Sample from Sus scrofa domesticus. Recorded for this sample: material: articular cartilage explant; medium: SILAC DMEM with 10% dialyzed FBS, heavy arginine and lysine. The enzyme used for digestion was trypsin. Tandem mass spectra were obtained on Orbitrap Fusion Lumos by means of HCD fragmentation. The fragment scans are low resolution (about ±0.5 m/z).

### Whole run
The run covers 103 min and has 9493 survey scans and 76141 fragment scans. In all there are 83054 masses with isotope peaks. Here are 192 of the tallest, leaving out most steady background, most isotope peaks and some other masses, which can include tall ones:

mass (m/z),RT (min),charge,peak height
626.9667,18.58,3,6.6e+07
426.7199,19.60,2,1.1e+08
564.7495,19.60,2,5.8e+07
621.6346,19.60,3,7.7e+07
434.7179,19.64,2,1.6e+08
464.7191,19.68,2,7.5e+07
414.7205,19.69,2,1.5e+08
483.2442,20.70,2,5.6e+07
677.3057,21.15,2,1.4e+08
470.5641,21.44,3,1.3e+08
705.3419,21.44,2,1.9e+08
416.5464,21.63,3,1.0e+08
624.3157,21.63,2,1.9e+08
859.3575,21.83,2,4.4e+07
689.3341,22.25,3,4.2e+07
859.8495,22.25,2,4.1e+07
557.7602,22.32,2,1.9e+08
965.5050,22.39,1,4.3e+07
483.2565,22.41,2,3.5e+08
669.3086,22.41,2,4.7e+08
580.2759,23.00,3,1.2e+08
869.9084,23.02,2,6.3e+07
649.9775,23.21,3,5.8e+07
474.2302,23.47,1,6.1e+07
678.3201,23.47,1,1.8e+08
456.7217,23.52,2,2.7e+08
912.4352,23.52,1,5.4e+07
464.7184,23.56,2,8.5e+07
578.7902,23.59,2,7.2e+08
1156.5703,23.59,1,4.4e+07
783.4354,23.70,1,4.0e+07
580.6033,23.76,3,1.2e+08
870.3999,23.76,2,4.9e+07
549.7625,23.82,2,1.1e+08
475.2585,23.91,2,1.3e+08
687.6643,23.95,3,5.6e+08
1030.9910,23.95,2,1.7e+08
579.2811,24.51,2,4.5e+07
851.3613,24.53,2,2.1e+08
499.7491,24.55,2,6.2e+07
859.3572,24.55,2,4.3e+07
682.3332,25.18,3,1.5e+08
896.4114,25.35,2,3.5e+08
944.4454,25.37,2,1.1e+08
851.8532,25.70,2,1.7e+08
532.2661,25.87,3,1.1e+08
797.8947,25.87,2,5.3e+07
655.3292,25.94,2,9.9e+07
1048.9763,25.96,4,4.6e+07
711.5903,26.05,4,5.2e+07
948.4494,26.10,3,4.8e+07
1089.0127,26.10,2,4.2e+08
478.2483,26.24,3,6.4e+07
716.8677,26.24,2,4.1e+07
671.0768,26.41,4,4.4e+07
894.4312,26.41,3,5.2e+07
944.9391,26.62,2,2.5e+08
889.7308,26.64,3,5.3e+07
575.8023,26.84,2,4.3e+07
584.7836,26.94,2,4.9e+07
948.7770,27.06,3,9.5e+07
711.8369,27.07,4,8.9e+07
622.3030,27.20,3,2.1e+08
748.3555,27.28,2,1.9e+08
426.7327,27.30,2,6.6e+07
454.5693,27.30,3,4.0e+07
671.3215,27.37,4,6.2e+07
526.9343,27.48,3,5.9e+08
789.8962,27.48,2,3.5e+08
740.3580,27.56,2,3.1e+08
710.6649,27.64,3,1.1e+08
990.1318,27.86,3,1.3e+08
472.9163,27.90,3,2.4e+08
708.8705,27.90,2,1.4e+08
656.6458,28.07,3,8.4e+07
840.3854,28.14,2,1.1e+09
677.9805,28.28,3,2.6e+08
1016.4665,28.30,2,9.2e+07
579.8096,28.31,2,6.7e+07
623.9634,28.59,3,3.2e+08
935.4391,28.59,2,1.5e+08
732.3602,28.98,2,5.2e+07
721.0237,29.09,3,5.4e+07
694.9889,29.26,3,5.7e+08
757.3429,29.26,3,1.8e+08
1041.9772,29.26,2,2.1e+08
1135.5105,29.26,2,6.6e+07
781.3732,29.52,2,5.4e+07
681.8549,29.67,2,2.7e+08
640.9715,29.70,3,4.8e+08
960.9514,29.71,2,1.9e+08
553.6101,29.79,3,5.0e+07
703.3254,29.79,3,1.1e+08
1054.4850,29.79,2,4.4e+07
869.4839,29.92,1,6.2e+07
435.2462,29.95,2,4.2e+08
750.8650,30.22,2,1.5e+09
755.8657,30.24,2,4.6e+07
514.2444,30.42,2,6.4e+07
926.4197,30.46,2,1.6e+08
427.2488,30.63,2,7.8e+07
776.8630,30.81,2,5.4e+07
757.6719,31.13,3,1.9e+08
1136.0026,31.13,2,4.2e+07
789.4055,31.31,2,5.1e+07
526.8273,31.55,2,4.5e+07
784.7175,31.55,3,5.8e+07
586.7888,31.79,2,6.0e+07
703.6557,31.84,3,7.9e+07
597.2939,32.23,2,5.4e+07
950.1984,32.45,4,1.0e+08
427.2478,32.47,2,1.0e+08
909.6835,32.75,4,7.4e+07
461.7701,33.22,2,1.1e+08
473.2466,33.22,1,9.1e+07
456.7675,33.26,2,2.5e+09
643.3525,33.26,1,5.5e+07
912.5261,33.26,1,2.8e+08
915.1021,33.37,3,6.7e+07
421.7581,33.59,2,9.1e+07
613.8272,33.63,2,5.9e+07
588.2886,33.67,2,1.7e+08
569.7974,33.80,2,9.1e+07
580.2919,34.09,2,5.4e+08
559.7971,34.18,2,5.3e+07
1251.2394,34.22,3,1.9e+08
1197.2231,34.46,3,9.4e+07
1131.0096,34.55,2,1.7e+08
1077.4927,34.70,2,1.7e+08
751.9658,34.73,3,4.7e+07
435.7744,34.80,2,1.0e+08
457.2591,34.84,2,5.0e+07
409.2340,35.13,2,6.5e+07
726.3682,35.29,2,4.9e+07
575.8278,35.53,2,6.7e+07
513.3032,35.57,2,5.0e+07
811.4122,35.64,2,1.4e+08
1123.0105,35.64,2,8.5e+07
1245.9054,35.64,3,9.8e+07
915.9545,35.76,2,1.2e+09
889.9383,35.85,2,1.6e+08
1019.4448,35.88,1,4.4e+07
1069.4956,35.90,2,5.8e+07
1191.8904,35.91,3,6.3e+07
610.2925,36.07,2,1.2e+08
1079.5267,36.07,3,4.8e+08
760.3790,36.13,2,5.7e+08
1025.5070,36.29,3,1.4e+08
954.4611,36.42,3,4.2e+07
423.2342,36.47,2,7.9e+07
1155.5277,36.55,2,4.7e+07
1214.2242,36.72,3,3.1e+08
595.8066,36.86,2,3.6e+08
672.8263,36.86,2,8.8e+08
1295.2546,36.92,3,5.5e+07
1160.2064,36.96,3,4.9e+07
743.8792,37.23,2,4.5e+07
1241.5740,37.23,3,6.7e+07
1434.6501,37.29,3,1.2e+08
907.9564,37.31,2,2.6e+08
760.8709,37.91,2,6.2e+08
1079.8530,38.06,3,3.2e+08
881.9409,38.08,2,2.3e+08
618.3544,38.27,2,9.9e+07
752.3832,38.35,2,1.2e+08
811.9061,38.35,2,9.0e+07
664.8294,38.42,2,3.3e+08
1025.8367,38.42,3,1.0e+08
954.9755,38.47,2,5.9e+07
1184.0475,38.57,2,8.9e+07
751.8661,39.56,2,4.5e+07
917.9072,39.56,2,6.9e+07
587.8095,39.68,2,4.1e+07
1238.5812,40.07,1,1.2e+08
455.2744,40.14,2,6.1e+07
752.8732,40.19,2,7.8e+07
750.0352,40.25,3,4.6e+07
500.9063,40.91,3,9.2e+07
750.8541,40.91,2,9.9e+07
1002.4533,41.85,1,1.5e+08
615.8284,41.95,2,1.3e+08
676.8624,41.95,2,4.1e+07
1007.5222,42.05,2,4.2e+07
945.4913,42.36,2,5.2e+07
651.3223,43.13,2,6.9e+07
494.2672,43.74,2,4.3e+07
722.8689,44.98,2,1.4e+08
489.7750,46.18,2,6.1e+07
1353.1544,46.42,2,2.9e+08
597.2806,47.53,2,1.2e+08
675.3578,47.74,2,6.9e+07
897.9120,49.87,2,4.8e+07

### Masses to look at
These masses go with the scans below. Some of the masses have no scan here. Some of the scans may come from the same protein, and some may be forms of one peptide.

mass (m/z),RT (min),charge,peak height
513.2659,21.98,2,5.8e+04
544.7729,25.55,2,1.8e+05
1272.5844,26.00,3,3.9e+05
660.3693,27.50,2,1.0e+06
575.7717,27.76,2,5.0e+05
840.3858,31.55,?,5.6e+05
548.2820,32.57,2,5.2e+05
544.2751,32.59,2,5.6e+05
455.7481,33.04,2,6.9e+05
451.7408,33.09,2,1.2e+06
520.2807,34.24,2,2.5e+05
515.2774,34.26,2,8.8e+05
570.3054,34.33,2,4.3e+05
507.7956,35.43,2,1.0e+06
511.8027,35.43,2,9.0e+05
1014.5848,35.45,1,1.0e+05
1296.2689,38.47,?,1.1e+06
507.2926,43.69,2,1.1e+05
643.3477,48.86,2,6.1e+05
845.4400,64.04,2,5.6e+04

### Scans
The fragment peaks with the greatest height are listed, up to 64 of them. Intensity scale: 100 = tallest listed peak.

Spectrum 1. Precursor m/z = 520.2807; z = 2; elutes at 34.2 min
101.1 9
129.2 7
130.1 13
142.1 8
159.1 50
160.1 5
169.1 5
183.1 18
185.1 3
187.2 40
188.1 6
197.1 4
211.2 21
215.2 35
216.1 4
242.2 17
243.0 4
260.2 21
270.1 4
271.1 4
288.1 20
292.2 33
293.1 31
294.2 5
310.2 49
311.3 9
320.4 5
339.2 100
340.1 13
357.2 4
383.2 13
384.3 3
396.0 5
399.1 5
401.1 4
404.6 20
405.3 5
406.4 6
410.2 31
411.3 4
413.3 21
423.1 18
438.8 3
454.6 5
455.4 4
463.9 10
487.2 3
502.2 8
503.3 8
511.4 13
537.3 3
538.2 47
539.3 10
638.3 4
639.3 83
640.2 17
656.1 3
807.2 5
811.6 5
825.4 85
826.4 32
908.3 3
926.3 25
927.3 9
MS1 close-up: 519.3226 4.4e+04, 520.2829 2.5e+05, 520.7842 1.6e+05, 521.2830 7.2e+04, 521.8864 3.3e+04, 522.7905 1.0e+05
Match: ITWTQAPGR[Label:13C(6)15N(4)]
ID confidence: almost certain, 99%
Fragment ions:
159.1,immonium W
185.1,y1
187.2,a2
197.1,b2-H2O
215.2,b2
242.2,y2
339.2,y3
383.2,b3-H2O
384.3,b3-H2O isotope
401.1,b3
410.2,y4
411.3,y4 isotope
413.3,y7 2+
463.9,y8 2+
502.2,b4
511.4,prec-H2O 2+
538.2,y5
539.3,y5 isotope
639.3,y6
640.2,y6 isotope
825.4,y7
826.4,y7 isotope
926.3,y8
927.3,y8 isotope

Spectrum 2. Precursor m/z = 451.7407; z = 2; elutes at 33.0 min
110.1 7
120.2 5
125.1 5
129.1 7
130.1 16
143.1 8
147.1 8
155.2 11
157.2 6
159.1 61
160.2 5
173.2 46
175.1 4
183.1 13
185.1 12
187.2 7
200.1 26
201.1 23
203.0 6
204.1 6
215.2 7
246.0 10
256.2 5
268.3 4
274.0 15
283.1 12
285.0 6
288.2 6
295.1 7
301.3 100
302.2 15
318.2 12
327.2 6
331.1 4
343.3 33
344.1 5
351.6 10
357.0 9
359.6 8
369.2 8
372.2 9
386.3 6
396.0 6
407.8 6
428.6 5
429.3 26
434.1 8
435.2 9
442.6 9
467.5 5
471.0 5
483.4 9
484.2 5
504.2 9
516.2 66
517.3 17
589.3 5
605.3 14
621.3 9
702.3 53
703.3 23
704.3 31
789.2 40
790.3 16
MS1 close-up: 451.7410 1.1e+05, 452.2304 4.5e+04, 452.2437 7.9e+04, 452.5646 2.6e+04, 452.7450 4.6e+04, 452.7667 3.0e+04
Match: LSWSGAPGK
ID confidence: almost certain, 99%
Fragment ions:
129.1,y1-H2O
130.1,y1-NH3
147.1,y1
159.1,immonium W
173.2,a2
183.1,b2-H2O
201.1,b2
204.1,y2
215.2,y5 2+
283.1,y3-H2O
301.3,y3
351.6,y7 2+
369.2,b3-H2O
372.2,y4
429.3,y5
442.6,prec-H2O 2+
516.2,y6
517.3,y6 isotope
702.3,y7
703.3,y7 isotope
789.2,y8
790.3,y8 isotope

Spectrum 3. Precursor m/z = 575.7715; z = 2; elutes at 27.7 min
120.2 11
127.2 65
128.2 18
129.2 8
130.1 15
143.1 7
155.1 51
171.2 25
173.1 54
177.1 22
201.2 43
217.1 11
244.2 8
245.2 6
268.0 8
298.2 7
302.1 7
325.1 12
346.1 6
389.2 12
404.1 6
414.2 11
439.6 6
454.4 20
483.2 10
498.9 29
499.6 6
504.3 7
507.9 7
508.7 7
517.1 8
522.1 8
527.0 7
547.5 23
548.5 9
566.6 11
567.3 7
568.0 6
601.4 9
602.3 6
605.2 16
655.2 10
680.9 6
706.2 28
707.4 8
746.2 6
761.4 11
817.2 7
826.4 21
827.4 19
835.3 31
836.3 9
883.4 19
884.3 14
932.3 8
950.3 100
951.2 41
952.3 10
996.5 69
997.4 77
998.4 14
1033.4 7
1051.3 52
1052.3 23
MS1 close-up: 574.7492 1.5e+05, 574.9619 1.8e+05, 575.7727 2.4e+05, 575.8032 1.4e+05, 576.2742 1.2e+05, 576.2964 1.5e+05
Match: VTDETTDSFK[Label:13C(6)15N(2)]
ID confidence: almost certain, 99%
Fragment ions:
120.2,immonium F
155.1,y1
173.1,a2
201.2,b2
298.2,b3-H2O
302.1,y2
389.2,y3
504.3,y4
566.6,prec-H2O 2+
605.2,y5
706.2,y6
707.4,y6 isotope
817.2,y7-H2O
835.3,y7
836.3,y7 isotope
932.3,y8-H2O
950.3,y8
951.2,y8 isotope
996.5,b9
1033.4,y9-H2O
1051.3,y9
1052.3,y9 isotope

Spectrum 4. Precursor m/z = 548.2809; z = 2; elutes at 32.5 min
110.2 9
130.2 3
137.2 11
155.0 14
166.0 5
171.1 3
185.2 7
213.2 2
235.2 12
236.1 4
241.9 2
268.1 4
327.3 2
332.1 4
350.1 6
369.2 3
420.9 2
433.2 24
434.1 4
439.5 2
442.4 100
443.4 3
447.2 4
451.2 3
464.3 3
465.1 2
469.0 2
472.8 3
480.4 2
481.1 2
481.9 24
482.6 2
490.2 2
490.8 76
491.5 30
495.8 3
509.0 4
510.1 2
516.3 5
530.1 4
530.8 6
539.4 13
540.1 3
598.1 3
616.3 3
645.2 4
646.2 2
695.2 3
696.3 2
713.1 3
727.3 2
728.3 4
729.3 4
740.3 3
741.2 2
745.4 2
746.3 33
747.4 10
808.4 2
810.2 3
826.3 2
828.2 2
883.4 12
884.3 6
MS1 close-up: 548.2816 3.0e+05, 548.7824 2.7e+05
Match: DPHTEFTLK[Label:13C(6)15N(2)]
ID confidence: almost certain, 99%
Fragment ions:
110.2,immonium H
155.0,y1
268.1,y2
332.1,b3-H2O
350.1,b3
369.2,y3
433.2,y7-H2O 2+ or b4-H2O
442.4,y7 2+
451.2,b4
481.9,y8-H2O 2+
490.8,y8 2+
516.3,y4
539.4,prec-H2O 2+
645.2,y5
646.2,y5 isotope
727.3,b6
728.3,y6-H2O
746.3,y6
747.4,y6 isotope
810.2,b7-H2O
828.2,b7
883.4,y7
884.3,y7 isotope

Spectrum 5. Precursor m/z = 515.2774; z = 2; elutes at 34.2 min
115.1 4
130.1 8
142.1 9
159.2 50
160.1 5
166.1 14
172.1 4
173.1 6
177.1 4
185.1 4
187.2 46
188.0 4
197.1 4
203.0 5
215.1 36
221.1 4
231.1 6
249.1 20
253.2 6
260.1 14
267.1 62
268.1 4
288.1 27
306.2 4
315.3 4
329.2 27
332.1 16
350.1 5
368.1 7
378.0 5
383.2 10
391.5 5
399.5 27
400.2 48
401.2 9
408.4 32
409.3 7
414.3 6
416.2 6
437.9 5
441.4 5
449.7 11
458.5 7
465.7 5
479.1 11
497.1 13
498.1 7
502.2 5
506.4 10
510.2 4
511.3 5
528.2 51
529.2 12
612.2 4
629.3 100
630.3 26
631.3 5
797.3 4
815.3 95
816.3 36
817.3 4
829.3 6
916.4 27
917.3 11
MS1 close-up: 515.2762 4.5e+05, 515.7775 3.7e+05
Compared with scan 1, this peptide measures about 10.01 Da lighter. Recurring here: that scan's b2 and b4. Shifted by that mass: that scan's y3 to 329.2, y4 to 400.2, y5 to 528.2, y6 to 629.3, y7 to 815.3.
Match: ITWTQAPGR
ID confidence: almost certain, 99%
Fragment ions:
159.2,immonium W
187.2,a2
197.1,b2-H2O
215.1,b2
315.3,y6 2+
329.2,y3
383.2,b3-H2O or y4-NH3
400.2,y4
408.4,y7 2+
449.7,y8-H2O 2+
502.2,b4
506.4,prec-H2O 2+
528.2,y5
529.2,y5 isotope
629.3,y6
630.3,b5
631.3,b5 isotope
797.3,y7-H2O
815.3,y7
816.3,y7 isotope
916.4,y8
917.3,y8 isotope

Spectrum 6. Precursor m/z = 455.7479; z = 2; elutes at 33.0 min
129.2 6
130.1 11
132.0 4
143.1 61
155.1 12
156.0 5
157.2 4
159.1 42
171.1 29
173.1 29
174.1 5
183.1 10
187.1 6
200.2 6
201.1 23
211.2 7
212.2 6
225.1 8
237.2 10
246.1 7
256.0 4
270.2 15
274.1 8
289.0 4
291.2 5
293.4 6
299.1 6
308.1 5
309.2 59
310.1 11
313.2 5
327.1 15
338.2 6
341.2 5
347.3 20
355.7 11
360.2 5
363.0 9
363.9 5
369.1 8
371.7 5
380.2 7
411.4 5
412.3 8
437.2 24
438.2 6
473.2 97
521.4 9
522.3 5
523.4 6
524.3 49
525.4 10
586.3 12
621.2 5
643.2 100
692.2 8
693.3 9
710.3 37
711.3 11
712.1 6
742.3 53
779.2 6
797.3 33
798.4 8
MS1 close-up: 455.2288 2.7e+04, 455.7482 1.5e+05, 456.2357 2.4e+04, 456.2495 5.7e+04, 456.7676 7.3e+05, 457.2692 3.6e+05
Relative to scan 2, this peptide measures about 8.01 Da heavier. Shared peaks include that scan's b2. Shifted by that mass: that scan's y1 to 155.1, y3 to 309.2, y4 to 380.2, y5 to 437.2, y6 to 524.3.
Match: LSWSGAPGK[Label:13C(6)15N(2)]
ID confidence: almost certain, 99%
Fragment ions:
155.1,y1
159.1,immonium W
173.1,a2
183.1,b2-H2O
201.1,b2
291.2,y3-H2O
309.2,y3
355.7,y7 2+
369.1,b3-H2O
380.2,y4
437.2,y5
438.2,y5 isotope
524.3,y6
525.4,y6 isotope
693.3,y7-NH3
710.3,y7
711.3,y7 isotope
797.3,y8
798.4,y8 isotope

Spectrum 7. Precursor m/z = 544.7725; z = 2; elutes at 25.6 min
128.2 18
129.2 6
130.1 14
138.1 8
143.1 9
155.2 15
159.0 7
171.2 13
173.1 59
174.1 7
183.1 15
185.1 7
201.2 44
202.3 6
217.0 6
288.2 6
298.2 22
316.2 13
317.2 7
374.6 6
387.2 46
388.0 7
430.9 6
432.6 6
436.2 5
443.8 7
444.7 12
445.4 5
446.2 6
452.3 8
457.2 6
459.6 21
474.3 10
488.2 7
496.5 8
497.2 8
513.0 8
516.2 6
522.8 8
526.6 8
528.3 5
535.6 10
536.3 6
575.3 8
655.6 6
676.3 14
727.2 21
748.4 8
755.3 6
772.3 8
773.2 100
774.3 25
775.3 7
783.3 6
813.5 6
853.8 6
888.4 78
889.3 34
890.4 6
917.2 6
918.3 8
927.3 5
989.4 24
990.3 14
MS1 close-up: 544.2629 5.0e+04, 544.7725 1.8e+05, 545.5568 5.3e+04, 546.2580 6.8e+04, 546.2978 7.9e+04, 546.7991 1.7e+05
Match: VTDPTTSTMK[Label:13C(6)15N(2)]
ID confidence: almost certain, 99%
Fragment ions:
138.1,y1-NH3
155.2,y1
173.1,a2
183.1,b2-H2O
201.2,b2
298.2,b3-H2O
316.2,b3
387.2,y3
388.0,y3 isotope
444.7,y8 2+
457.2,y4-NH3
474.3,y4
535.6,prec-H2O 2+
575.3,y5
676.3,y6
755.3,y7-H2O
773.2,y7
774.3,y7 isotope
888.4,y8
889.3,y8 isotope
989.4,y9
990.3,y9 isotope

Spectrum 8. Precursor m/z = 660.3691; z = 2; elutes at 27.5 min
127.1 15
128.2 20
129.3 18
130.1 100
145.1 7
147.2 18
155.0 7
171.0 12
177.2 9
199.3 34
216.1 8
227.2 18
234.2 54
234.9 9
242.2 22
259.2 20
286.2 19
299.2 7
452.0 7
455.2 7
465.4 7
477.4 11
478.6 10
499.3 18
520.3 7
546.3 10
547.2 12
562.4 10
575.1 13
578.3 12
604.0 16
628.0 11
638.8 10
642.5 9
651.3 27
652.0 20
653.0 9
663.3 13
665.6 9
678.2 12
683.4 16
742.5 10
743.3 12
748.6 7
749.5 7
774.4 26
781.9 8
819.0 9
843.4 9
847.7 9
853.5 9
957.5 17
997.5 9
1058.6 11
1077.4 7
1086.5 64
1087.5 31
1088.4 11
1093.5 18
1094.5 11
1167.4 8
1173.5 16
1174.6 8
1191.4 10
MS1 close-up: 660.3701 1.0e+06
Match: IIYRPVTGGESK
ID confidence: almost certain, 99%
Fragment ions:
130.1,y1-NH3
147.2,y1
199.3,a2
216.1,y2-H2O
227.2,b2
234.2,y2
477.4,y5
546.3,b4
547.2,y10 2+
578.3,y6
604.0,y11 2+
651.3,prec-H2O 2+
742.5,b6
774.4,y8
843.4,b7
957.5,b9
1086.5,b10
1087.5,b10 isotope
1093.5,y10
1094.5,y10 isotope
1173.5,b11
1174.6,b11 isotope

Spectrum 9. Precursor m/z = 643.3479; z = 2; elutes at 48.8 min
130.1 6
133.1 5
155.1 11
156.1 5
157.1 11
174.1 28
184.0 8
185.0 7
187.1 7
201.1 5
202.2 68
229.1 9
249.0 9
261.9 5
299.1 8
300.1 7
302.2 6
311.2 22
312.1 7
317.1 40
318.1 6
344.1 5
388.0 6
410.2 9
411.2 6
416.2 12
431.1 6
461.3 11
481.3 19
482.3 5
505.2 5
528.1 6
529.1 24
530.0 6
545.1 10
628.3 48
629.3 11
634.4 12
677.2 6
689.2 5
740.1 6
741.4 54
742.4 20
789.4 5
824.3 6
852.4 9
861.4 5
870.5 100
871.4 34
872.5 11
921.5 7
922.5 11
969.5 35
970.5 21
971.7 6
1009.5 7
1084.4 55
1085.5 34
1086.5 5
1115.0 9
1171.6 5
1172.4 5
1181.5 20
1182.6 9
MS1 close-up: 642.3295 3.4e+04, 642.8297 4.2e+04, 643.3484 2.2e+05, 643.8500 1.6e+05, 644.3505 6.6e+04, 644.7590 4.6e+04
Match: NSDVEIFAVGVK[Label:13C(6)15N(2)]
ID confidence: almost certain, 99%
Fragment ions:
155.1,y1
174.1,a2
184.0,b2-H2O
202.2,b2
299.1,b3-H2O
311.2,y3
317.1,b3
388.0,a4
410.2,y4
416.2,b4
481.3,y5
482.3,y5 isotope
528.1,b5-NH3
545.1,b5
628.3,y6
629.3,y6 isotope
634.4,prec-H2O 2+
741.4,y7
742.4,y7 isotope
852.4,y8-H2O
870.5,y8
871.4,y8 isotope
969.5,y9
970.5,y9 isotope
1084.4,y10
1085.5,y10 isotope
1171.6,y11

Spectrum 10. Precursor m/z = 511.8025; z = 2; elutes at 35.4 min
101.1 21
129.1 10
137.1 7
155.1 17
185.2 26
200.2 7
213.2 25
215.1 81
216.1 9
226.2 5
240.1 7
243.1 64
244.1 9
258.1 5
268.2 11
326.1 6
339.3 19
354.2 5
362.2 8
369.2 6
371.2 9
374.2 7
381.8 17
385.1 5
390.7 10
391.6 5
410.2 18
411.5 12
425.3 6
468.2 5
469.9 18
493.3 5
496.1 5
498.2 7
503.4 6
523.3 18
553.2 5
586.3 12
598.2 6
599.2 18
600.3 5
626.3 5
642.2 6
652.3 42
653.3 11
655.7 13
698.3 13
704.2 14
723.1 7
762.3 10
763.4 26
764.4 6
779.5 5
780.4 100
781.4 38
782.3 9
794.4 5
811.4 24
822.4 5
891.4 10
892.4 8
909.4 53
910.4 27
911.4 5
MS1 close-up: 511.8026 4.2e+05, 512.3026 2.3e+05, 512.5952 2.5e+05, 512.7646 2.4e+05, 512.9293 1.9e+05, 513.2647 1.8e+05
Match: IEQELAAIK[Label:13C(6)15N(2)]
ID confidence: almost certain, 99%
Fragment ions:
137.1,y1-H2O
155.1,y1
215.1,a2
243.1,b2
268.2,y2
339.3,y3
354.2,b3-NH3
371.2,b3
381.8,y7-H2O 2+
390.7,y7 2+
410.2,y4
523.3,y5
652.3,y6
653.3,y6 isotope
763.4,y7-NH3
764.4,y7-NH3 isotope
780.4,y7
781.4,y7 isotope
909.4,y8
910.4,y8 isotope

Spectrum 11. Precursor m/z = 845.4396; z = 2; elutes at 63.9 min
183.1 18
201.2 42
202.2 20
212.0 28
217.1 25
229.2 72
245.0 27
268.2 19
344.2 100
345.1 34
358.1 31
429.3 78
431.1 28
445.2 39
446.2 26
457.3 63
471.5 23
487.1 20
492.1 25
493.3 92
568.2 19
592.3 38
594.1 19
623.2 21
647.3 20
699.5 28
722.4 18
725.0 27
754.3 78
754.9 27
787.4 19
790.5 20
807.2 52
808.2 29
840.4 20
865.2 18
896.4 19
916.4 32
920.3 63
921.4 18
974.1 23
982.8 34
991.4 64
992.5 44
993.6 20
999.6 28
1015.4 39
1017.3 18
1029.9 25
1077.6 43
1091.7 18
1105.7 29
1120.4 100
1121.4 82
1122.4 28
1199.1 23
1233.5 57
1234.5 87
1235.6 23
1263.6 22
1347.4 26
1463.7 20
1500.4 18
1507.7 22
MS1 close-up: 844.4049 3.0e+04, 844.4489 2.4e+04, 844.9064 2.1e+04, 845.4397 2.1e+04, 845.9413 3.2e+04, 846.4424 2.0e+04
Match: VEDIIEAINTFPYR[Label:13C(6)15N(4)]
ID confidence: almost certain, 99%
Fragment ions:
201.2,a2
229.2,b2
344.2,b3
445.2,y3
457.3,b4
592.3,y4
699.5,b6
722.4,y12-H2O 2+
807.2,y6
808.2,y6 isotope
920.3,y7
921.4,y7 isotope
991.4,y8
992.5,y8 isotope
1120.4,y9
1121.4,y9 isotope
1233.5,y10

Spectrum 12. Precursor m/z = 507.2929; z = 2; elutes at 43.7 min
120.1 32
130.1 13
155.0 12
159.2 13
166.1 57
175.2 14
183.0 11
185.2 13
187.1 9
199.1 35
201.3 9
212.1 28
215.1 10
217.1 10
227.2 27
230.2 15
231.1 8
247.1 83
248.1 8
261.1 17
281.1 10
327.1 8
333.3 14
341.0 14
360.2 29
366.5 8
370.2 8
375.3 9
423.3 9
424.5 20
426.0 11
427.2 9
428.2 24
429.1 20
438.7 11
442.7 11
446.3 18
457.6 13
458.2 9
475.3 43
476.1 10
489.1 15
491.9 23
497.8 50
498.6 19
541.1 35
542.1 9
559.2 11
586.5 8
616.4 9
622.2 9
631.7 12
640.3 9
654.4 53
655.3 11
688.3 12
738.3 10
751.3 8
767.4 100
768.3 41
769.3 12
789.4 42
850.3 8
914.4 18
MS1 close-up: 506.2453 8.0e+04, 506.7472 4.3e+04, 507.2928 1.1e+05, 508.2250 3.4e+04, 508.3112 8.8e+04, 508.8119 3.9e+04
Match: VM[Oxidation]ILITDGK[Label:13C(6)15N(2)]
ID confidence: almost certain, 99%
Fragment ions:
155.0,y1
212.1,y2
247.1,b2
327.1,y3
360.2,b3
428.2,y4
541.1,y5
542.1,y5 isotope
586.5,b5
654.4,y6
655.3,y6 isotope
767.4,y7
768.3,y7 isotope
914.4,y8

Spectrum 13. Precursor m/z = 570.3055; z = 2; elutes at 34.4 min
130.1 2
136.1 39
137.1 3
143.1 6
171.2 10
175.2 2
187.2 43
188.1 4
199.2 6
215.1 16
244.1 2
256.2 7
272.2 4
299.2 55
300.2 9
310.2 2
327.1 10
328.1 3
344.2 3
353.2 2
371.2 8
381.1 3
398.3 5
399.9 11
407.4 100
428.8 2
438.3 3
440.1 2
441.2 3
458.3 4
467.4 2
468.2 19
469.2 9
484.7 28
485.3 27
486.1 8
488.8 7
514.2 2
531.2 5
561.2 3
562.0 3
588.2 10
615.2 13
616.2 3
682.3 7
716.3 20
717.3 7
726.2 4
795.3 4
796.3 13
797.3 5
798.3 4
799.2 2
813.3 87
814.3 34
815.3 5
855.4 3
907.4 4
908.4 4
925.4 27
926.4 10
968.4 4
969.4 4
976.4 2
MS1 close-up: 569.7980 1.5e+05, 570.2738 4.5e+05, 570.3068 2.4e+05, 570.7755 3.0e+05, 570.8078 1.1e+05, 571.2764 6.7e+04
Match: TLENLTPDTK[Label:13C(6)15N(2)]
ID confidence: almost certain, 99%
Fragment ions:
187.2,a2
215.1,b2
256.2,y2
327.1,b3-NH3
344.2,b3
353.2,y3-H2O
371.2,y3
440.1,b4-H2O
441.2,b4-NH3
458.3,b4
468.2,y4
682.3,y6
796.3,y7
797.3,y7 isotope
907.4,y8-H2O
925.4,y8
926.4,y8 isotope
968.4,b9-NH3

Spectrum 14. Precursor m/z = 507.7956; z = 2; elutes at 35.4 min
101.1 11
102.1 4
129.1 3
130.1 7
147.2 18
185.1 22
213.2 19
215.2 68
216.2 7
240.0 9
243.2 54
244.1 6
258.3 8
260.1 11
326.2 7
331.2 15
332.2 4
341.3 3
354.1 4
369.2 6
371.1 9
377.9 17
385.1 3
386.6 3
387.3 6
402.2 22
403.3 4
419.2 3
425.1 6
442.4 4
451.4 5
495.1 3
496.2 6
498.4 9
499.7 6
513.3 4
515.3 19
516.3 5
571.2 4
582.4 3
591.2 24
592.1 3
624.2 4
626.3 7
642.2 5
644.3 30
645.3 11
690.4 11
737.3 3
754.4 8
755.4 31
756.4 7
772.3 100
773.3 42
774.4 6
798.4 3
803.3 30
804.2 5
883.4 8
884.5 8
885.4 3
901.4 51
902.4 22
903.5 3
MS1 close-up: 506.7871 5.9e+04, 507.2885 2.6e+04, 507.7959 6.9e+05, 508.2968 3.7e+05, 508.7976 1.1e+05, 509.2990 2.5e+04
Compared with scan 10, this peptide measures about 8.01 Da lighter. Shared peaks include that scan's b2 and b3. Shifted by that mass: that scan's y1 to 147.2, y2 to 260.1, y3 to 331.2, y4 to 402.2, y5 to 515.3.
Match: IEQELAAIK
ID confidence: almost certain, 99%
Fragment ions:
129.1,y1-H2O
147.2,y1
215.2,a2
243.2,b2
258.3,y5 2+
260.1,y2
331.2,y3
354.1,b3-NH3
371.1,b3
377.9,y7-H2O 2+
386.6,y7 2+
402.2,y4
403.3,y4 isotope
515.3,y5
516.3,y5 isotope
626.3,y6-H2O
644.3,y6
645.3,y6 isotope
737.3,b7-H2O
754.4,y7-H2O
755.4,b7
756.4,b7 isotope
772.3,y7
773.3,y7 isotope
883.4,y8-H2O
901.4,y8
902.4,y8 isotope

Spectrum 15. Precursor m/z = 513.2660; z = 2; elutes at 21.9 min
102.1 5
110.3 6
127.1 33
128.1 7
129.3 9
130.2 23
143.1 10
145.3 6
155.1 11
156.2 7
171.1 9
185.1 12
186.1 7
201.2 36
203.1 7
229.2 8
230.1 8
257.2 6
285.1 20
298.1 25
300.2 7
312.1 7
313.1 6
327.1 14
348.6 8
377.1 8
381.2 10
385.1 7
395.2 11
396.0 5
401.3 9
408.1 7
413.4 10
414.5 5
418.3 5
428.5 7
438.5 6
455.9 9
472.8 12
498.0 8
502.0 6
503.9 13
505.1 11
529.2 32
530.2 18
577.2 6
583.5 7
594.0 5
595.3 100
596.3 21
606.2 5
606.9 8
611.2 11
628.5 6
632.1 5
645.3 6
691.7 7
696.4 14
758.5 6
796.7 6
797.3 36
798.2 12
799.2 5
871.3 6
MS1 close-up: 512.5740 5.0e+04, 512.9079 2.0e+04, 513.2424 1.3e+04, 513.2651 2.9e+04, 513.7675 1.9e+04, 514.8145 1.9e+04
Match: EVTTPANQR[Label:13C(6)15N(4)]
ID confidence: almost certain, 99%
Fragment ions:
102.1,a1
185.1,y1
201.2,a2
229.2,b2
298.1,y5 2+
312.1,b3-H2O
348.6,y6 2+
595.3,y5
596.3,y5 isotope
696.4,y6
797.3,y7
798.2,y7 isotope

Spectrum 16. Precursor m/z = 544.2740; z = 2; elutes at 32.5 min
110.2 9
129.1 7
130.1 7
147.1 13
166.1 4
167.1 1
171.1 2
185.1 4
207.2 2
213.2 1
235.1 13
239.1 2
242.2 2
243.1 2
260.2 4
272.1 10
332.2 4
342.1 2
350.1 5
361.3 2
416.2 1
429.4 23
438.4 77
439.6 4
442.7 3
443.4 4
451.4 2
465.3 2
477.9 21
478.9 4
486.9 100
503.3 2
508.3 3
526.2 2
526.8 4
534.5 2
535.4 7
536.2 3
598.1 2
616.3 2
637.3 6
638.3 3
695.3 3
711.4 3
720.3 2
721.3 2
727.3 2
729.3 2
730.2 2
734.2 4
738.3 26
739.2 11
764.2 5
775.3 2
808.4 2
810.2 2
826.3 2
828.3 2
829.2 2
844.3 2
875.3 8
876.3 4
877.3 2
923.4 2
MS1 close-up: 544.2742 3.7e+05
Compared with scan 4, the neutral mass is about 8.01 Da lighter. Shared peaks include scan 4's b3, b6 and b7. Shifted by that mass: that scan's y1 to 147.1, y2 to 260.2, y4 to 508.3, y5 to 637.3, y6 to 738.3.
Match: DPHTEFTLK
ID confidence: almost certain, 99%
Fragment ions:
110.2,immonium H
129.1,y1-H2O
147.1,y1
185.1,a2
260.2,y2
332.2,b3-H2O
350.1,b3
429.4,y7-H2O 2+
438.4,y7 2+
477.9,y8-H2O 2+
486.9,y8 2+
508.3,y4
535.4,prec-H2O 2+
637.3,y5
638.3,y5 isotope
727.3,b6
738.3,y6
739.2,y6 isotope
810.2,b7-H2O
828.3,b7
875.3,y7
876.3,y7 isotope

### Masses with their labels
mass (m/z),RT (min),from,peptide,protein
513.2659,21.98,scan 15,EVTTPANQR[Label:13C(6)15N(4)],COL12A1
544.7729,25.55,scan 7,VTDPTTSTMK[Label:13C(6)15N(2)],COL12A1
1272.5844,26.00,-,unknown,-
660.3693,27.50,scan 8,IIYRPVTGGESK,COL12A1
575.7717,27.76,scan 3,VTDETTDSFK[Label:13C(6)15N(2)],COL12A1
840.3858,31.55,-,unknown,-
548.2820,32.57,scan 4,DPHTEFTLK[Label:13C(6)15N(2)],COL12A1
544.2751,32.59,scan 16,DPHTEFTLK,COL12A1
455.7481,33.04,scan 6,LSWSGAPGK[Label:13C(6)15N(2)],COL12A1
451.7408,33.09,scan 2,LSWSGAPGK,COL12A1
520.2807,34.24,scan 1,ITWTQAPGR[Label:13C(6)15N(4)],COL12A1
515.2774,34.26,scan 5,ITWTQAPGR,COL12A1
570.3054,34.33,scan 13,TLENLTPDTK[Label:13C(6)15N(2)],COL12A1
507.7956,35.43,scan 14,IEQELAAIK,COL12A1
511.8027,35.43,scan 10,IEQELAAIK[Label:13C(6)15N(2)],COL12A1
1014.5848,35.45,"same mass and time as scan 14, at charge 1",IEQELAAIK,COL12A1
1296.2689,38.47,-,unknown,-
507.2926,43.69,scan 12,VM[Oxidation]ILITDGK[Label:13C(6)15N(2)],COL12A1
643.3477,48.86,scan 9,NSDVEIFAVGVK[Label:13C(6)15N(2)],COL12A1
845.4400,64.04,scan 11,VEDIIEAINTFPYR[Label:13C(6)15N(4)],COL12A1

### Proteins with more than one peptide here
- Scans 1, 2, 3, 4, 5, 6, 7, 8, 9, 10, 11, 12, 13, 14, 15 and 16: 12 peptides of Collagen alpha-1(XII) chain (COL12A1, A0A4X1UX90). These scans cover residues 488-496, 501-514, 545-553, 567-578, 621-629, 732-750, 756-776, 779-788 and 823-841 of its 3120 residues.